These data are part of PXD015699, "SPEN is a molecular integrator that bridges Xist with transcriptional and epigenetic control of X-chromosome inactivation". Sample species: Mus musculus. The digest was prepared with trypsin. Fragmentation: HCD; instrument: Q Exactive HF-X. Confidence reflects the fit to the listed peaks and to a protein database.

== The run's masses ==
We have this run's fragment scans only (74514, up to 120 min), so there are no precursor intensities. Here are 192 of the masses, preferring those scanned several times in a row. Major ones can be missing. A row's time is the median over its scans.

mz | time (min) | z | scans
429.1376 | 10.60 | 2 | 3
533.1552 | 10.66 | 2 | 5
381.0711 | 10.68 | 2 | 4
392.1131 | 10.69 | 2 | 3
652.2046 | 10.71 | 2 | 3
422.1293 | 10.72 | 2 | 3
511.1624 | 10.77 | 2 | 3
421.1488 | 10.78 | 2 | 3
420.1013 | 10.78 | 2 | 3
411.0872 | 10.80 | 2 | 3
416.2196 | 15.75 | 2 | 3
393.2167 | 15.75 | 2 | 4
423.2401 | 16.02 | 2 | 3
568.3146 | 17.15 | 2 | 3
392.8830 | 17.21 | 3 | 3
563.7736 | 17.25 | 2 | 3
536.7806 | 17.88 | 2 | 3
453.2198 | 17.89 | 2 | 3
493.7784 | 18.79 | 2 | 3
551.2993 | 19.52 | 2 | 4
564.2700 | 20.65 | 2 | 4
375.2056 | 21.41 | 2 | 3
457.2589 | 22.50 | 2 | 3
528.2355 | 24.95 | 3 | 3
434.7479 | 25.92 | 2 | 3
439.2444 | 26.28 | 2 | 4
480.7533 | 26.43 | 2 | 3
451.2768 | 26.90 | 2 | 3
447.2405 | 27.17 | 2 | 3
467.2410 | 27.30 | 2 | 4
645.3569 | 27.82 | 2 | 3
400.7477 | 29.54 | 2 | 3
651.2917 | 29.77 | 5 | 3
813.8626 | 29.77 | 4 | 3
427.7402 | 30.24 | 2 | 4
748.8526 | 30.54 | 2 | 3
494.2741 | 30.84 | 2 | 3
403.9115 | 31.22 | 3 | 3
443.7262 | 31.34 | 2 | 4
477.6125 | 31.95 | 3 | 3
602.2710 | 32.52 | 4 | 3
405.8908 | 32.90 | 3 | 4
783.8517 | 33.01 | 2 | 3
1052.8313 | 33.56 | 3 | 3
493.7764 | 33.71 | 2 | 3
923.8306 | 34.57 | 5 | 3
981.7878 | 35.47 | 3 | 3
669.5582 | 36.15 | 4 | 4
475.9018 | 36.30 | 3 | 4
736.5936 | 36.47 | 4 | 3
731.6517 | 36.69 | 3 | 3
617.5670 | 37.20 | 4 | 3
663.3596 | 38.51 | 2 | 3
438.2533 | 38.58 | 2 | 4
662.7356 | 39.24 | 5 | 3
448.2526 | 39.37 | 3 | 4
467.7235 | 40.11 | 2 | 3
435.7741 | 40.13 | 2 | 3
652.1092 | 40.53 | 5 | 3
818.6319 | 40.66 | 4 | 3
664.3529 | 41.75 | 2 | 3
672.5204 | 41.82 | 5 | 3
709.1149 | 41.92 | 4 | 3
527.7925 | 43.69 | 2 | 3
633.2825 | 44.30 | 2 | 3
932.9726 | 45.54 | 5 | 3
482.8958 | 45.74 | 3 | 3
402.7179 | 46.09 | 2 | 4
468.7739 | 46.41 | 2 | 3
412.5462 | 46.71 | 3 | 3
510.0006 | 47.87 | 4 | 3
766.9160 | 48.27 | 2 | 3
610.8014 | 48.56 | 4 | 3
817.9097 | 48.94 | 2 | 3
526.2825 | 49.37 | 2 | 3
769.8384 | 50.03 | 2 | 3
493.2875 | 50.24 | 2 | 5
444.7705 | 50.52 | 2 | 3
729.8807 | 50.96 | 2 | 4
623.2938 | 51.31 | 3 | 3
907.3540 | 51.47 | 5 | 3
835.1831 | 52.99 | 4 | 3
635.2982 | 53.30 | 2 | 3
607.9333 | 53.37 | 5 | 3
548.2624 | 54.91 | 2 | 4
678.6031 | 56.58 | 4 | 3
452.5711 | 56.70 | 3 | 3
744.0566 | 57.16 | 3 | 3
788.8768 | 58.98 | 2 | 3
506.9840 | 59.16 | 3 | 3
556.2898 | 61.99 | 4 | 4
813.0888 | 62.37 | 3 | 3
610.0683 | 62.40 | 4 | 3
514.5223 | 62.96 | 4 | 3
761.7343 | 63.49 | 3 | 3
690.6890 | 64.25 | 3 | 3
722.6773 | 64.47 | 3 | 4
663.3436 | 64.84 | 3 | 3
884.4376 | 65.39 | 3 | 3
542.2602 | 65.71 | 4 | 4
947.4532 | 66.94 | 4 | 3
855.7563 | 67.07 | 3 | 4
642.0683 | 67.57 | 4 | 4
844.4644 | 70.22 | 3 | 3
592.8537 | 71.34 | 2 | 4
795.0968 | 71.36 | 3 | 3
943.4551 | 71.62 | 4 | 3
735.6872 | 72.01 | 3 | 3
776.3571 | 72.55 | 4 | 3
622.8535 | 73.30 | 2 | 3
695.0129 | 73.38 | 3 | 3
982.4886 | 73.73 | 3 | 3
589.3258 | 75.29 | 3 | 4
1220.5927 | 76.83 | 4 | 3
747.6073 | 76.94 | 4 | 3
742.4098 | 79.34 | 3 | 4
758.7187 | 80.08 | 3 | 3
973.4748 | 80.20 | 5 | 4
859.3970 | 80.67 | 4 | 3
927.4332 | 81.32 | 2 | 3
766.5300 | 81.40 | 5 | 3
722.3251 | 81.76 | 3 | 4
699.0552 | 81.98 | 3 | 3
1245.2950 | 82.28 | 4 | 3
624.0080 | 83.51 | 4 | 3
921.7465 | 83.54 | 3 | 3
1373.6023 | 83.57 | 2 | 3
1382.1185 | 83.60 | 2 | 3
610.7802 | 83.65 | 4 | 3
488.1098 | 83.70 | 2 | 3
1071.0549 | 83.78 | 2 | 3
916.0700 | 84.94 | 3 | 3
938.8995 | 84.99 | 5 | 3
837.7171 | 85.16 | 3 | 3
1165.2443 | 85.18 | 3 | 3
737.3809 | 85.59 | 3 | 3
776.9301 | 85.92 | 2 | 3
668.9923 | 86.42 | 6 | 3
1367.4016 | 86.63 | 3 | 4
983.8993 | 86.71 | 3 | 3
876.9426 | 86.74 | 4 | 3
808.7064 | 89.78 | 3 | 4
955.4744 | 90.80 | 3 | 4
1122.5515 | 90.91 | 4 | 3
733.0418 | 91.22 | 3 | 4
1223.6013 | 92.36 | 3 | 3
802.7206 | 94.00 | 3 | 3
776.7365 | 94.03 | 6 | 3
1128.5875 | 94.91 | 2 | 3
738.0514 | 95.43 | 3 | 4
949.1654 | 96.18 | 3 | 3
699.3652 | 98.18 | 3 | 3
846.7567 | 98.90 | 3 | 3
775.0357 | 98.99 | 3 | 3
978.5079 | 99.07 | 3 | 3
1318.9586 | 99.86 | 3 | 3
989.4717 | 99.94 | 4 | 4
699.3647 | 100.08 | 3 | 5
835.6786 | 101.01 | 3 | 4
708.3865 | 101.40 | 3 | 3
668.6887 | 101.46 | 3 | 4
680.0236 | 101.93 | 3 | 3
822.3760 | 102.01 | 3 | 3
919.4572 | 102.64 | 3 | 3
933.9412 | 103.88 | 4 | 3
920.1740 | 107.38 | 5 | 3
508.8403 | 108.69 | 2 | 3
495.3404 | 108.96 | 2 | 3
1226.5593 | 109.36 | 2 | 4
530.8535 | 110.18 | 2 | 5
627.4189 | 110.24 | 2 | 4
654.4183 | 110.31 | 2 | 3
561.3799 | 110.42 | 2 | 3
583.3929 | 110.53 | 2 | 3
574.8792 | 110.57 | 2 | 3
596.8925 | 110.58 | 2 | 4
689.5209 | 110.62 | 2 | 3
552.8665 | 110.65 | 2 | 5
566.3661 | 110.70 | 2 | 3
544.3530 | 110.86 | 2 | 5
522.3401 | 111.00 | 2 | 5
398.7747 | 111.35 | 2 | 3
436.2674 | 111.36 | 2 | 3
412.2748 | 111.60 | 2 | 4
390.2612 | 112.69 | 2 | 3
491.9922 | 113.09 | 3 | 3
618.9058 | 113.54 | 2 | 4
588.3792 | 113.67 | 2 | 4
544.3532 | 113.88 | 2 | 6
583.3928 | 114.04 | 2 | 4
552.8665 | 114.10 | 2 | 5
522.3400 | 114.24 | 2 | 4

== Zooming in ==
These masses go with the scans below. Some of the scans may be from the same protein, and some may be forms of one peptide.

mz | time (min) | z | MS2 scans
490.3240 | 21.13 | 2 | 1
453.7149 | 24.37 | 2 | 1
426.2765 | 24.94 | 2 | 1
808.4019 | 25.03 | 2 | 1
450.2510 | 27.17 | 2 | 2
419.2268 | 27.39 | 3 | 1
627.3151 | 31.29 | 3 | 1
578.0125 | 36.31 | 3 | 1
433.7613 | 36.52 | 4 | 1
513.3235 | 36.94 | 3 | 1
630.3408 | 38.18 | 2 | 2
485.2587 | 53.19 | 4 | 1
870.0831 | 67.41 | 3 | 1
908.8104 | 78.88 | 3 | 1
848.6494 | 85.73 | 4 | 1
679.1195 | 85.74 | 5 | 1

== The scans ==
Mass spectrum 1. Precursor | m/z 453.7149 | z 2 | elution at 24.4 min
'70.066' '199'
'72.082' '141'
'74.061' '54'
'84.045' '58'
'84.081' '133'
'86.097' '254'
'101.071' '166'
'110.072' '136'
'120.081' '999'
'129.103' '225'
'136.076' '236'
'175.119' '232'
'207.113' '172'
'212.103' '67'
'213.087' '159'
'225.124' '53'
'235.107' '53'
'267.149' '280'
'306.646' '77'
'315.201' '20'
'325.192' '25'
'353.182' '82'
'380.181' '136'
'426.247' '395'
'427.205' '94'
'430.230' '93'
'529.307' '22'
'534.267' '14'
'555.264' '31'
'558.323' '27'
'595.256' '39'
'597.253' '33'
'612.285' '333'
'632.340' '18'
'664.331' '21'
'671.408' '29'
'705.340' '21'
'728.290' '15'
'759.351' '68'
Assigned peaks: 175.119: y1 +R; 427.205: y3 +HD; 555.264: y4 +Q; 612.285: y5 +G; 306.646: y5++; 759.351: y6 +F; 380.181: y6++; 595.256: y5-NH3; 267.149: a2; 84.045: immonium Q-NH3; 101.071: immonium Q; 110.072: immonium H; 120.081: immonium F
Possible sequences:
1. FFGQHDR - secure
Source protein: Protein kinase C binding protein 1 (Zmynd8, Q80Y82)

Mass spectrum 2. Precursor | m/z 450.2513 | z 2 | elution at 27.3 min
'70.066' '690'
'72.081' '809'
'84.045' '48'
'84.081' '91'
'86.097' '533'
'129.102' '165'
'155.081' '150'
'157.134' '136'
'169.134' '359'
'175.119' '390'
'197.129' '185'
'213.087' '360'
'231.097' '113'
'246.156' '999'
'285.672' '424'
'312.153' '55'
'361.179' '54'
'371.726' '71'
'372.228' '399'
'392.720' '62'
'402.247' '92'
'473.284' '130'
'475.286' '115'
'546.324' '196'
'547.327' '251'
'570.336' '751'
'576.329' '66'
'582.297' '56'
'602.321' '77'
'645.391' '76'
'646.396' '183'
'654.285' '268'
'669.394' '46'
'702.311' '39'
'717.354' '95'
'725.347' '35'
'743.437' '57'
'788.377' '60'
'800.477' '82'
Assigned peaks: 175.119: y1 +R; 402.247: y3 +VQ; 473.284: y4 +A; 570.336: y5 +P; 285.672: y5++; 231.097: b2 +ET; 213.087: b2-H2O; 312.153: b3-H2O; 169.134: internal VP-CO; 197.129: internal VP; 70.066: immonium P; 72.081: immonium V; 84.045: immonium E-H2O
Possible sequences:
1. ETVPAVQR - secure
Source protein: Protein kinase C binding protein 1 (Zmynd8, Q80Y82)

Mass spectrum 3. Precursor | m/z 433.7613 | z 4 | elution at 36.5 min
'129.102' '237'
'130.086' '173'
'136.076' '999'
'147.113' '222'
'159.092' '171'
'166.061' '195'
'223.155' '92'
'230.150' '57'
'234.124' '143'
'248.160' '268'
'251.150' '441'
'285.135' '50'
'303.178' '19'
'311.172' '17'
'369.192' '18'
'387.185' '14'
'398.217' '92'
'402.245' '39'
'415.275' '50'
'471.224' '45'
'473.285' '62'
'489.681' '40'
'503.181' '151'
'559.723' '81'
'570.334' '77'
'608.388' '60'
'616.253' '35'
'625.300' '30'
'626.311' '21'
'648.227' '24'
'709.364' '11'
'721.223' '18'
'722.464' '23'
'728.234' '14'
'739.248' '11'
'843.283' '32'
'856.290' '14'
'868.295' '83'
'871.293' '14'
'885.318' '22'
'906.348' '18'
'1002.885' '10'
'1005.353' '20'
Relative to scan 2, the neutral mass is about 832.53 Da heavier. The peaks in common include that scan's y3, y4 and y5.
Assigned peaks: 303.178: y2 +QR; 402.245: y3 +V; 473.285: y4 +A; 570.334: y5 +P; 608.388: b5
Possible sequences:
1. QRPLLPKETVPAVQR - probable
Source protein: Protein kinase C binding protein 1 (Zmynd8, Q80Y82)

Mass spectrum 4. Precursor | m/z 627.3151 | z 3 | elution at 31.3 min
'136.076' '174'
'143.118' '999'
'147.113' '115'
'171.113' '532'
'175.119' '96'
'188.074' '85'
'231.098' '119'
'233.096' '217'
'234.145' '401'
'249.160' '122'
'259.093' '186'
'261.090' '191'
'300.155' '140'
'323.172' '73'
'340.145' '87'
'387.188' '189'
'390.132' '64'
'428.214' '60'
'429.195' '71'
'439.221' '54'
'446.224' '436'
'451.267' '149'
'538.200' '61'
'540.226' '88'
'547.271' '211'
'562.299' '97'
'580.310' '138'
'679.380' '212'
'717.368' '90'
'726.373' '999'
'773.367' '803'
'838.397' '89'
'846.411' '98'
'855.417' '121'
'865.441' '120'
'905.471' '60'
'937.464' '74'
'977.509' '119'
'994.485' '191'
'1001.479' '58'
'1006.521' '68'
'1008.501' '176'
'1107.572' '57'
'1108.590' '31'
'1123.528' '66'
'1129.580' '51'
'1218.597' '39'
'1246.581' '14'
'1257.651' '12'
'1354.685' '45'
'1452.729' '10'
Assigned peaks: 147.113: y1 +K; 234.145: y2 +S; 446.224: y4 +PD; 547.271: y5 +T; 773.367: y7 +PE; 387.188: y7++; 1001.479: y9 +EV; 1129.580: y10 +K; 1354.685: y12 +PQ; 726.373: y13++ +P; 855.417: y15++ +EE; 171.113: b2 +AV; 300.155: b3 +E; 429.195: b4 +E; 1008.501: b9; 1107.572: b10 +V; 428.214: y4-H2O; 717.368: y13-H2O++; 846.411: y15-H2O++; 143.118: a2; 231.098: internal ET; 259.093: internal EE; 323.172: internal PPQ; 451.267: internal PPQK; 540.226: internal PETPD; 580.310: internal PPQKE; 679.380: internal PPQKEV
Possible sequences:
1. AVEEPPQKEVPETPDSK - secure
Source protein: 17S U2 SnRNP complex component HTATSF1 (Htatsf1, Q8BGC0)

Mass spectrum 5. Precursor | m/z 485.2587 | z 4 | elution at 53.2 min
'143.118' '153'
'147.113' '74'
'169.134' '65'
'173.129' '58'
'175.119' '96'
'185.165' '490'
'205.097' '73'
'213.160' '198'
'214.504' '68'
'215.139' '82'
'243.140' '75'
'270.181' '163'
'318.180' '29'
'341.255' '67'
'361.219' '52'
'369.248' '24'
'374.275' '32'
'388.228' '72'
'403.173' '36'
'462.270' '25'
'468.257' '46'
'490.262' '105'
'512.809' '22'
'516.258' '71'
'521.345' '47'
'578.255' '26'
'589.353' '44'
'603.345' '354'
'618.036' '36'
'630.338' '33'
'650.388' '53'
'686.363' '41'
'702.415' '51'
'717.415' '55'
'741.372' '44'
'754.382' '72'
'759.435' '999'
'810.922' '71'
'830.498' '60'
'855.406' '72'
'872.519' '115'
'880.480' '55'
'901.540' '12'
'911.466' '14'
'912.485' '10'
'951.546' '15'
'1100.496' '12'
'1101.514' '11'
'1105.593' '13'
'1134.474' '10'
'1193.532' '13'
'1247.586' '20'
Assigned peaks: 147.113: y1 +K; 374.275: y3 +KV; 521.345: y4 +F; 650.388: y5 +E; 880.480: y7 +TE; 1105.593: y9 +PQ; 754.382: y12++ +MRD; 810.922: y13++ +I; 205.097: b2 +FG; 318.180: b3 +I; 912.485: b8-H2O
Possible sequences:
1. FGIIMRDPQTEEFKVK - probable
Source protein: 17S U2 SnRNP complex component HTATSF1 (Htatsf1, Q8BGC0)

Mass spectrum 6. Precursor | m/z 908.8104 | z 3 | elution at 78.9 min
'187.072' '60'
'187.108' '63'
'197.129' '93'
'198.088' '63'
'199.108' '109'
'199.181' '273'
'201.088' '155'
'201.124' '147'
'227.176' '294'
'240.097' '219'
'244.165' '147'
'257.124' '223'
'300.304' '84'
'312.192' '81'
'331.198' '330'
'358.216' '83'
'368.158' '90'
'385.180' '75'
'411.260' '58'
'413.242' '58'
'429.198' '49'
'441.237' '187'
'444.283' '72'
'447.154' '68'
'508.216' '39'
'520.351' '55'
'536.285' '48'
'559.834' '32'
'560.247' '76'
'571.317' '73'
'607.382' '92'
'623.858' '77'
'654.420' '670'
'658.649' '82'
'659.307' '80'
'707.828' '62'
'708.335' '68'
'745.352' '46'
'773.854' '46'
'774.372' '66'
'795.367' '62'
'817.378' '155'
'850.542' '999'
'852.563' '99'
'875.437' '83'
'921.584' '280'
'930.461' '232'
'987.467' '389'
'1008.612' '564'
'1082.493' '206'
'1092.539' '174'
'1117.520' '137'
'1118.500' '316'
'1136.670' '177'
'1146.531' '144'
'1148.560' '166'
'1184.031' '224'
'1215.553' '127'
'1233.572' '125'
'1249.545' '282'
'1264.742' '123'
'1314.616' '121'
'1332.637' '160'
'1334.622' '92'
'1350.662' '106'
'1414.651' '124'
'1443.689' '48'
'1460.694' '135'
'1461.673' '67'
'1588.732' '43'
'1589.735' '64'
Assigned peaks: 244.165: y2 +PK; 331.198: y3 +S; 444.283: y4 +I; 654.420: y6 +PL; 850.542: y8 +PV; 921.584: y9 +A; 1008.612: y10 +S; 1136.670: y11 +Q; 201.088: b2 +AE; 447.154: b4 +MD; 817.378: b7 +LKE; 930.461: b8 +L; 1146.531: b10 +SE; 1233.572: b11 +S; 1332.637: b12 +V; 1460.694: b13 +Q; 559.834: y11-H2O++; 623.858: y12-H2O++; 1215.553: b11-H2O; 1314.616: b12-H2O; 187.108: internal SV; 197.129: internal PV; 199.181: internal LI-CO; 201.124: internal LS; 227.176: internal LI; 257.124: internal QQ; 411.260: internal PLIS; 520.351: internal PVPLI; 607.382: internal PVPLIS
Possible sequences:
1. AEMDLKELSESVQQQSAPVPLISPK - secure
Source protein: Protein kinase C binding protein 1 (Zmynd8, Q80Y82)

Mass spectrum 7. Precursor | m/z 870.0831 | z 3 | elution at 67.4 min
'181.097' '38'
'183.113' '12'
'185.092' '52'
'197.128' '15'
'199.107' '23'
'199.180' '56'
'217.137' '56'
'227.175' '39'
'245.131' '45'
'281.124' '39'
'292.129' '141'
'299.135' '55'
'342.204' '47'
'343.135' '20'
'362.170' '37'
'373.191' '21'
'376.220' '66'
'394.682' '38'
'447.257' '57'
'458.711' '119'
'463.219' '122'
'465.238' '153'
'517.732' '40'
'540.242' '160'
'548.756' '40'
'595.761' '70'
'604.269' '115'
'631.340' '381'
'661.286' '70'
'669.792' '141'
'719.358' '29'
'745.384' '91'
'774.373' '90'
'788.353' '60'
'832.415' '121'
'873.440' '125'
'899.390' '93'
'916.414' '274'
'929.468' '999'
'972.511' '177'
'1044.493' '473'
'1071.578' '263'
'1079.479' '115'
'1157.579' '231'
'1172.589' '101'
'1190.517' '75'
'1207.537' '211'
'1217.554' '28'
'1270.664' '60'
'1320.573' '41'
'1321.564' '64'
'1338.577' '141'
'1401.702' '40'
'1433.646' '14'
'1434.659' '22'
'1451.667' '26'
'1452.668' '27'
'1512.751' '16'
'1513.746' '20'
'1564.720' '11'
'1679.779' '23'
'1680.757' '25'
Assigned peaks: 376.220: y4; 447.257: y5 +A; 631.340: y7 +PS; 745.384: y8 +N; 373.191: y8++; 832.415: y9 +S; 929.468: y10 +P; 465.238: y10++; 1044.493: y11 +D; 1157.579: y12 +L; 1270.664: y13 +L; 1401.702: y14 +M; 199.107: b2 +TP; 362.170: b3 +Y; 463.219: b4 +T; 788.353: b7 +PNN; 916.414: b8 +Q; 1079.479: b9 +Y; 1207.537: b10 +Q; 1338.577: b11 +M; 1451.667: b12 +L; 1679.779: b14 +LD; 181.097: b2-H2O; 899.390: b8-NH3; 1190.517: b10-NH3; 1320.573: b11-H2O; 1433.646: b12-H2O; 185.092: internal PS; 199.180: internal LL-CO; 217.137: internal ML-CO; 227.175: internal LL; 245.131: internal ML; 281.124: internal PSN-H2O; 292.129: internal QY; 299.135: internal PSN; 342.204: internal LLD; 1434.659: b12-H2O M+1; 1452.668: b12 M+1
Possible sequences:
1. TPYTPNNQYQMLLDPSNPSAGTAK - probable
2. PTYTPNNQYQMLLDPSNPSAGTAK - outside chance
Two adjacent residues could be the other way round.
Source protein: Protein kinase C binding protein 1 (Zmynd8, Q80Y82)

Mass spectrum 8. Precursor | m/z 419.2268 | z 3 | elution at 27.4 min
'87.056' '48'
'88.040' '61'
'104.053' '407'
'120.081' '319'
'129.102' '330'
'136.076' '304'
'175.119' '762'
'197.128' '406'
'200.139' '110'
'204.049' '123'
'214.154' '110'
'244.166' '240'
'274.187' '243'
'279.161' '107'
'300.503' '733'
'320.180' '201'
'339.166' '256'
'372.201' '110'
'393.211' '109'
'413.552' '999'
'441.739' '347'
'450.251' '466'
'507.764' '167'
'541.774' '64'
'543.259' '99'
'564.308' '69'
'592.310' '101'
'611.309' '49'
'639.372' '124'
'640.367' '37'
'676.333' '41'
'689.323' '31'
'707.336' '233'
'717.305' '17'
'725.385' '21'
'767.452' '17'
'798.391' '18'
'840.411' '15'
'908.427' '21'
Assigned peaks: 175.119: y1 +R; 279.161: y4++ +PER; 450.251: y6++ +WR; 300.503: y6+++; 507.764: y7++ +D; 564.308: y8++ +L; 543.259: b4; 441.739: y6-NH3++; 339.166: b3-H2O; 908.427: b7-NH3; 214.154: a2; 413.552: parent-NH3+++; 88.040: immonium D
Possible sequences:
1. QLDWRPERR - secure
Source protein: 17S U2 SnRNP complex component HTATSF1 (Htatsf1, Q8BGC0)

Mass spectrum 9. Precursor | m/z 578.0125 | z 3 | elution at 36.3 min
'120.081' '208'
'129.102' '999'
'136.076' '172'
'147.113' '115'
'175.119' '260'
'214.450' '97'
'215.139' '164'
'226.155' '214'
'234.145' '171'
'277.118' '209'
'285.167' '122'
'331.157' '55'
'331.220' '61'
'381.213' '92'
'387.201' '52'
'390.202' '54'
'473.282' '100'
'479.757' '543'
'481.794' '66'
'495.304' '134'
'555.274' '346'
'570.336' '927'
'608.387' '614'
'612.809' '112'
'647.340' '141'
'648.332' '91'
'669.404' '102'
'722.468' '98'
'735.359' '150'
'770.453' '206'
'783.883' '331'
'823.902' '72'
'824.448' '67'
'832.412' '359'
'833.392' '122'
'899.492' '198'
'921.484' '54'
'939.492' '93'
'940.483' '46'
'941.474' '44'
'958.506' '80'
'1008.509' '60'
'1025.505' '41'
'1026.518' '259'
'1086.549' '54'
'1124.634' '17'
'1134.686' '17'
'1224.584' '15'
The same neutral mass as scan 3, at another charge and at about the same time. The peaks in common include scan 3's b5, y4 and y5.
Assigned peaks: 175.119: y1 +R; 473.282: y4 +AVQ; 570.336: y5 +P; 669.404: y6 +V; 770.453: y7 +T; 899.492: y8 +E; 1124.634: y10 +PK; 285.167: b2 +QR; 495.304: b4 +PL; 608.387: b5 +L; 481.794: b8++ +PKE
Possible sequences:
1. QRPLLPKETVPAVQR - secure
Source protein: Protein kinase C binding protein 1 (Zmynd8, Q80Y82)

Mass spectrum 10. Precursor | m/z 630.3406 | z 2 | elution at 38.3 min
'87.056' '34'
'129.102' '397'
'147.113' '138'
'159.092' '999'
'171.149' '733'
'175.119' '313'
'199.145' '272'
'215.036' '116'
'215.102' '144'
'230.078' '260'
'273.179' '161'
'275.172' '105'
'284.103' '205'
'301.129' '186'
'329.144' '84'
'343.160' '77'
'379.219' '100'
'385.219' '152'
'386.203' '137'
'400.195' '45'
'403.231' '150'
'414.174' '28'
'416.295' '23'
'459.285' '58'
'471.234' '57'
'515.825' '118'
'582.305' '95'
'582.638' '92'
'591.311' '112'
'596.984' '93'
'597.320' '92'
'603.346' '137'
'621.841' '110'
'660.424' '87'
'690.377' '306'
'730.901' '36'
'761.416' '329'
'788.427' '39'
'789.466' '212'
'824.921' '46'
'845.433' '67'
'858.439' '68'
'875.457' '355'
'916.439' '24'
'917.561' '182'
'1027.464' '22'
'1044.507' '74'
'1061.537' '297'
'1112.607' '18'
Assigned peaks: 147.113: y1 +K; 275.172: y2 +Q; 403.231: y3 +Q; 603.346: y5 +TV; 690.377: y6 +S; 761.416: y7 +A; 875.457: y8 +N; 1061.537: y9 +W; 199.145: b2 +VV; 385.219: b3 +W; 129.102: y1-H2O; 386.203: y3-NH3; 858.439: y8-NH3; 1044.507: y9-NH3; 171.149: a2; 301.129: internal WN; 400.195: internal VWN; 471.234: internal VWNA; 87.056: immonium N; 159.092: immonium W
Possible sequences:
1. VVWNASTVQQK - secure
Source protein: a variant or close relative of Protein kinase C binding protein 1 (Zmynd8, Q80Y82)

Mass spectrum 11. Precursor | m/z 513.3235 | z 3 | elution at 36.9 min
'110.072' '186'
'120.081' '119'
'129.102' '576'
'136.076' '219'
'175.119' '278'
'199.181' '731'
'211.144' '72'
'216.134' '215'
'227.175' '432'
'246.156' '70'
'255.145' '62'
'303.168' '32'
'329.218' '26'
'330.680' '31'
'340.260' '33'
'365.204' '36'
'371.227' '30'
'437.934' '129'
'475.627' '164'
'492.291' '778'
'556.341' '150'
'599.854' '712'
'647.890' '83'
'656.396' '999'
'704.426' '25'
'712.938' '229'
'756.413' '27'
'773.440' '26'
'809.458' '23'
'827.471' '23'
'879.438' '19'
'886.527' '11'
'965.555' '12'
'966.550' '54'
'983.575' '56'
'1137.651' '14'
Assigned peaks: 175.119: y1 +R; 330.680: y7++; 773.440: y8 +L; 886.527: y9 +L; 983.575: y10 +P; 492.291: y10++; 556.341: y11++ +K; 599.854: y12++ +S; 656.396: y13++ +L; 437.934: y13+++; 712.938: y14++ +L; 475.627: y14+++; 227.175: b2 +IL; 340.260: b3 +L; 756.413: y8-NH3; 965.555: y10-H2O; 966.550: y10-NH3; 704.426: y14-NH3++; 199.181: a2; 211.144: internal PL; 216.134: internal SK; 329.218: internal LSK; 371.227: internal LLSG
Possible sequences:
1. ILLSKPLLSGGAGRR - secure
Source protein: Protein kinase C binding protein 1 (Zmynd8, Q80Y82)

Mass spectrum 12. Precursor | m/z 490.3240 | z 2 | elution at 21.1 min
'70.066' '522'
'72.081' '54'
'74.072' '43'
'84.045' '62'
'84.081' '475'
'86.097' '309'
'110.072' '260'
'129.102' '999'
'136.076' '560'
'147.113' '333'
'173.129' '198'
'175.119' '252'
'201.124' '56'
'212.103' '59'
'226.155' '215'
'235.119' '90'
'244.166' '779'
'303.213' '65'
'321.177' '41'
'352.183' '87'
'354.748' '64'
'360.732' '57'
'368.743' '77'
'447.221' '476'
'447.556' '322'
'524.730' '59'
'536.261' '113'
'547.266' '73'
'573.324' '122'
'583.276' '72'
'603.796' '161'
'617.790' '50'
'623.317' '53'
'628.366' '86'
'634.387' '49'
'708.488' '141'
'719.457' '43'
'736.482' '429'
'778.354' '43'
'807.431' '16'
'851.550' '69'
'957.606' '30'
Assigned peaks: 147.113: y1 +K; 244.166: y2 +P; 851.550: y7; 736.482: b6; 368.743: b6++; 129.102: y1-H2O; 226.155: y2-H2O; 719.457: b6-NH3; 708.488: a6; 70.066: immonium P; 84.045: immonium Q-NH3; 84.081: immonium K-NH3; 86.097: immonium L/I
Possible sequences:
1. KQRPLLPK - probable
Source protein: Protein kinase C binding protein 1 (Zmynd8, Q80Y82)

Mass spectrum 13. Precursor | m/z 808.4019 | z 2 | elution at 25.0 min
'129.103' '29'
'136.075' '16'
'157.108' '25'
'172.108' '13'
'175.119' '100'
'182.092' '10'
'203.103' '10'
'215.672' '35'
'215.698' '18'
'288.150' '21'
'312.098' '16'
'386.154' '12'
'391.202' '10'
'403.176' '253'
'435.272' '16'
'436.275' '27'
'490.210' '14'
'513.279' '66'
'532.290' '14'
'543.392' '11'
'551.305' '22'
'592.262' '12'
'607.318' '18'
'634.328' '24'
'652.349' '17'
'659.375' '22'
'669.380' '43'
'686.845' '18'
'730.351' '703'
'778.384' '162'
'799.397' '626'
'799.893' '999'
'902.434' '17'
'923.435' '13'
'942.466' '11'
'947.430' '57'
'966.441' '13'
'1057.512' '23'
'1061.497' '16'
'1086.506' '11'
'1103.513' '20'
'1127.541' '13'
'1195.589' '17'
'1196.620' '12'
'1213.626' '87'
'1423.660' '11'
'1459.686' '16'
Assigned peaks: 175.119: y1 +R; 513.279: y5; 669.380: y6 +R; 942.466: y9 +GSE; 1213.626: y12 +SIA; 607.318: y12++; 1459.686: y14 +MD; 730.351: y14++; 288.150: b2 +RM; 403.176: b3 +D; 490.210: b4 +S; 947.430: b9; 1103.513: b10 +R; 157.108: y1-H2O; 652.349: y6-NH3; 391.202: y7-NH3++; 386.154: b3-NH3; 1086.506: b10-NH3; 1423.660: b14-H2O; 799.397: parent-H2O++; 799.893: parent-NH3++
Possible sequences:
1. RMDSIAGSERPGPSR - secure
Source protein: 17S U2 SnRNP complex component HTATSF1 (Htatsf1, Q8BGC0)

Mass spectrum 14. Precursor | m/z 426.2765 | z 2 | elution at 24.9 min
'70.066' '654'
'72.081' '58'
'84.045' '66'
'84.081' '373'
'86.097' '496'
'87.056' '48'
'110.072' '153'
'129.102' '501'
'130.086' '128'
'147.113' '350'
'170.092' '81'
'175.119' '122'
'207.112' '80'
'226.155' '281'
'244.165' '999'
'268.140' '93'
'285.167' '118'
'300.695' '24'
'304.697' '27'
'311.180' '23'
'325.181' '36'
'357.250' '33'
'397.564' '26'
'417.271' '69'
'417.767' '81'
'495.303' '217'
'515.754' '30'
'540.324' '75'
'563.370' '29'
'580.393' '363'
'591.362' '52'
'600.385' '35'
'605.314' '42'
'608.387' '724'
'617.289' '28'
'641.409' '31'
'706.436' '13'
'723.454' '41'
Compared with scan 12, this peptide measures about 128.10 Da lighter. Recurring here: that scan's y1 and y2. Moved by the same mass, divided by the ion's charge: that scan's b6 to 608.387 (b5 here), b6++ to 304.697 (b5++ here).
Assigned peaks: 147.113: y1 +K; 244.165: y2 +P; 357.250: y3 +L; 285.167: b2 +QR; 495.303: b4 +PL; 608.387: b5 +L; 304.697: b5++; 129.102: y1-H2O; 130.086: y1-NH3; 226.155: y2-H2O; 268.140: b2-NH3; 591.362: b5-NH3; 580.393: a5; 417.271: parent-H2O++; 417.767: parent-NH3++; 70.066: immonium P; 84.045: immonium Q-NH3; 84.081: immonium K-NH3; 86.097: immonium L/I
Possible sequences:
1. QRPLLPK - probable
Source protein: Protein kinase C binding protein 1 (Zmynd8, Q80Y82)

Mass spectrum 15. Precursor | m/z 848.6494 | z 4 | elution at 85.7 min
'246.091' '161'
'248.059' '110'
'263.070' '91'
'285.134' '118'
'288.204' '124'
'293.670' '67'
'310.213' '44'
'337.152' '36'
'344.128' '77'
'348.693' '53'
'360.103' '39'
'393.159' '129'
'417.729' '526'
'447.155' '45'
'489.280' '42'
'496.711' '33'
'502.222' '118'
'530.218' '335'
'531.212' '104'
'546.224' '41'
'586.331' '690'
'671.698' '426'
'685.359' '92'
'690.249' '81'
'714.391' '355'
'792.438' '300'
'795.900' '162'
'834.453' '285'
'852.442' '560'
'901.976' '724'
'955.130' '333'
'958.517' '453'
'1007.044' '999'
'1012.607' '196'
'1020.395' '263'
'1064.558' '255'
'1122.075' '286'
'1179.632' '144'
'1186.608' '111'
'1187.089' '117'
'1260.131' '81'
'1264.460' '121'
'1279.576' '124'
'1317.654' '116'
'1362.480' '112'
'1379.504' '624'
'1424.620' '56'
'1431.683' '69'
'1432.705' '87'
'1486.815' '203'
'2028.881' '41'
Assigned peaks: 337.152: y3 +CSK; 834.453: y7; 417.729: y7++; 795.900: y13++; 852.442: y14++ +L; 901.976: y15++ +V; 958.517: y16++ +L; 1007.044: y17++ +P; 671.698: y17+++; 1064.558: y18++ +D; 1122.075: y19++ +D; 1260.131: y21++ +FE; 1317.654: y22++ +D; 1431.683: y24++ +PM; 246.091: b2 +NM; 393.159: b3 +F; 530.218: b4 +H; 1379.504: b11; 690.249: b11++; 1279.576: b21++; 1362.480: b11-NH3; 502.222: a4; 285.134: internal FH; 310.213: internal PLV; 344.128: internal PMD; 360.103: internal EDD
Possible sequences:
1. NMFHPMDFEDDPLVLNEIREDLRVECSK - secure
Source protein: 17S U2 SnRNP complex component HTATSF1 (Htatsf1, Q8BGC0)

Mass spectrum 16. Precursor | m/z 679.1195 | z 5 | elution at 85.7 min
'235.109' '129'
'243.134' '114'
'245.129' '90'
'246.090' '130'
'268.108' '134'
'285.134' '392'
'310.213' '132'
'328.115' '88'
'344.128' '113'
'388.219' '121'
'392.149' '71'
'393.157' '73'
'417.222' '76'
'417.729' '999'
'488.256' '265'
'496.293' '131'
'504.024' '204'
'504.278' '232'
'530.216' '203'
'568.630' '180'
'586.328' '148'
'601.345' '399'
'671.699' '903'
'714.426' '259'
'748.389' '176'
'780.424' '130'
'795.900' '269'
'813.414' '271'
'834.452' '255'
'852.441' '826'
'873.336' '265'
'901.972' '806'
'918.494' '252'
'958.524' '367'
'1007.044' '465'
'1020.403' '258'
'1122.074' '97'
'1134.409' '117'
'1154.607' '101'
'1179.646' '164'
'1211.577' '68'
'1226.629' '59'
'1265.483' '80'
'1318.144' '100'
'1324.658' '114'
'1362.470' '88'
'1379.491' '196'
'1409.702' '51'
The same neutral mass as scan 15, in a different charge state and at about the same time. The peaks in common include scan 15's y7++, y13++, y14++, y15++, y16++, y17++, y17+++ and y19++.
Assigned peaks: 834.452: y7; 417.729: y7++; 795.900: y13++; 852.441: y14++ +L; 568.630: y14+++; 901.972: y15++ +V; 958.524: y16++ +L; 1007.044: y17++ +P; 671.699: y17+++; 1122.074: y19++ +DD; 748.389: y19+++; 246.090: b2 +NM; 393.157: b3 +F; 530.216: b4 +H; 873.336: b7 +PMD; 1020.403: b8 +F; 1379.491: b11 +EDD; 1362.470: b11-NH3; 243.134: internal EI; 285.134: internal FH; 310.213: internal PLV; 328.115: internal DDP; 344.128: internal PMD; 392.149: internal DFE
Possible sequences:
1. NMFHPMDFEDDPLVLNEIREDLRVECSK - probable
Source protein: 17S U2 SnRNP complex component HTATSF1 (Htatsf1, Q8BGC0)

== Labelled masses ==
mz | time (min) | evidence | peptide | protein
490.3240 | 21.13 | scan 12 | KQRPLLPK | Zmynd8
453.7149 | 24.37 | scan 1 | FFGQHDR | Zmynd8
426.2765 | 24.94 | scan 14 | QRPLLPK | Zmynd8
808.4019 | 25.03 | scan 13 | RMDSIAGSERPGPSR | Htatsf1
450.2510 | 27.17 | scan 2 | ETVPAVQR | Zmynd8
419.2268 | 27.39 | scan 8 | QLDWRPERR | Htatsf1
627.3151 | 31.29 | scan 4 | AVEEPPQKEVPETPDSK | Htatsf1
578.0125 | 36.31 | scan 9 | QRPLLPKETVPAVQR | Zmynd8
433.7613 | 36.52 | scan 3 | QRPLLPKETVPAVQR | Zmynd8
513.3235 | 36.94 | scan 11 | ILLSKPLLSGGAGRR | Zmynd8
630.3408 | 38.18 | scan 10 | VVWNASTVQQK | a variant or close relative of Zmynd8
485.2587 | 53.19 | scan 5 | FGIIMRDPQTEEFKVK | Htatsf1
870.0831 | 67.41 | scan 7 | TPYTPNNQYQMLLDPSNPSAGTAK | Zmynd8
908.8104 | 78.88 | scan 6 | AEMDLKELSESVQQQSAPVPLISPK | Zmynd8
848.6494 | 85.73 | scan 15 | NMFHPMDFEDDPLVLNEIREDLRVECSK | Htatsf1
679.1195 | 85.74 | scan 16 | NMFHPMDFEDDPLVLNEIREDLRVECSK | Htatsf1

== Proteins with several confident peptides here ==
- Scans 1, 2, 3, 6, 7, 9, 10, 11, 12 and 14: 9 peptides of Protein kinase C binding protein 1 (Zmynd8, Q80Y82) or of its close relatives.
- Scans 4, 5, 8, 13, 15 and 16: 5 peptides of 17S U2 SnRNP complex component HTATSF1 (Htatsf1, Q8BGC0). These scans cover residues 97-113, 157-172, 247-255, 271-298 and 385-399 of its 757 residues.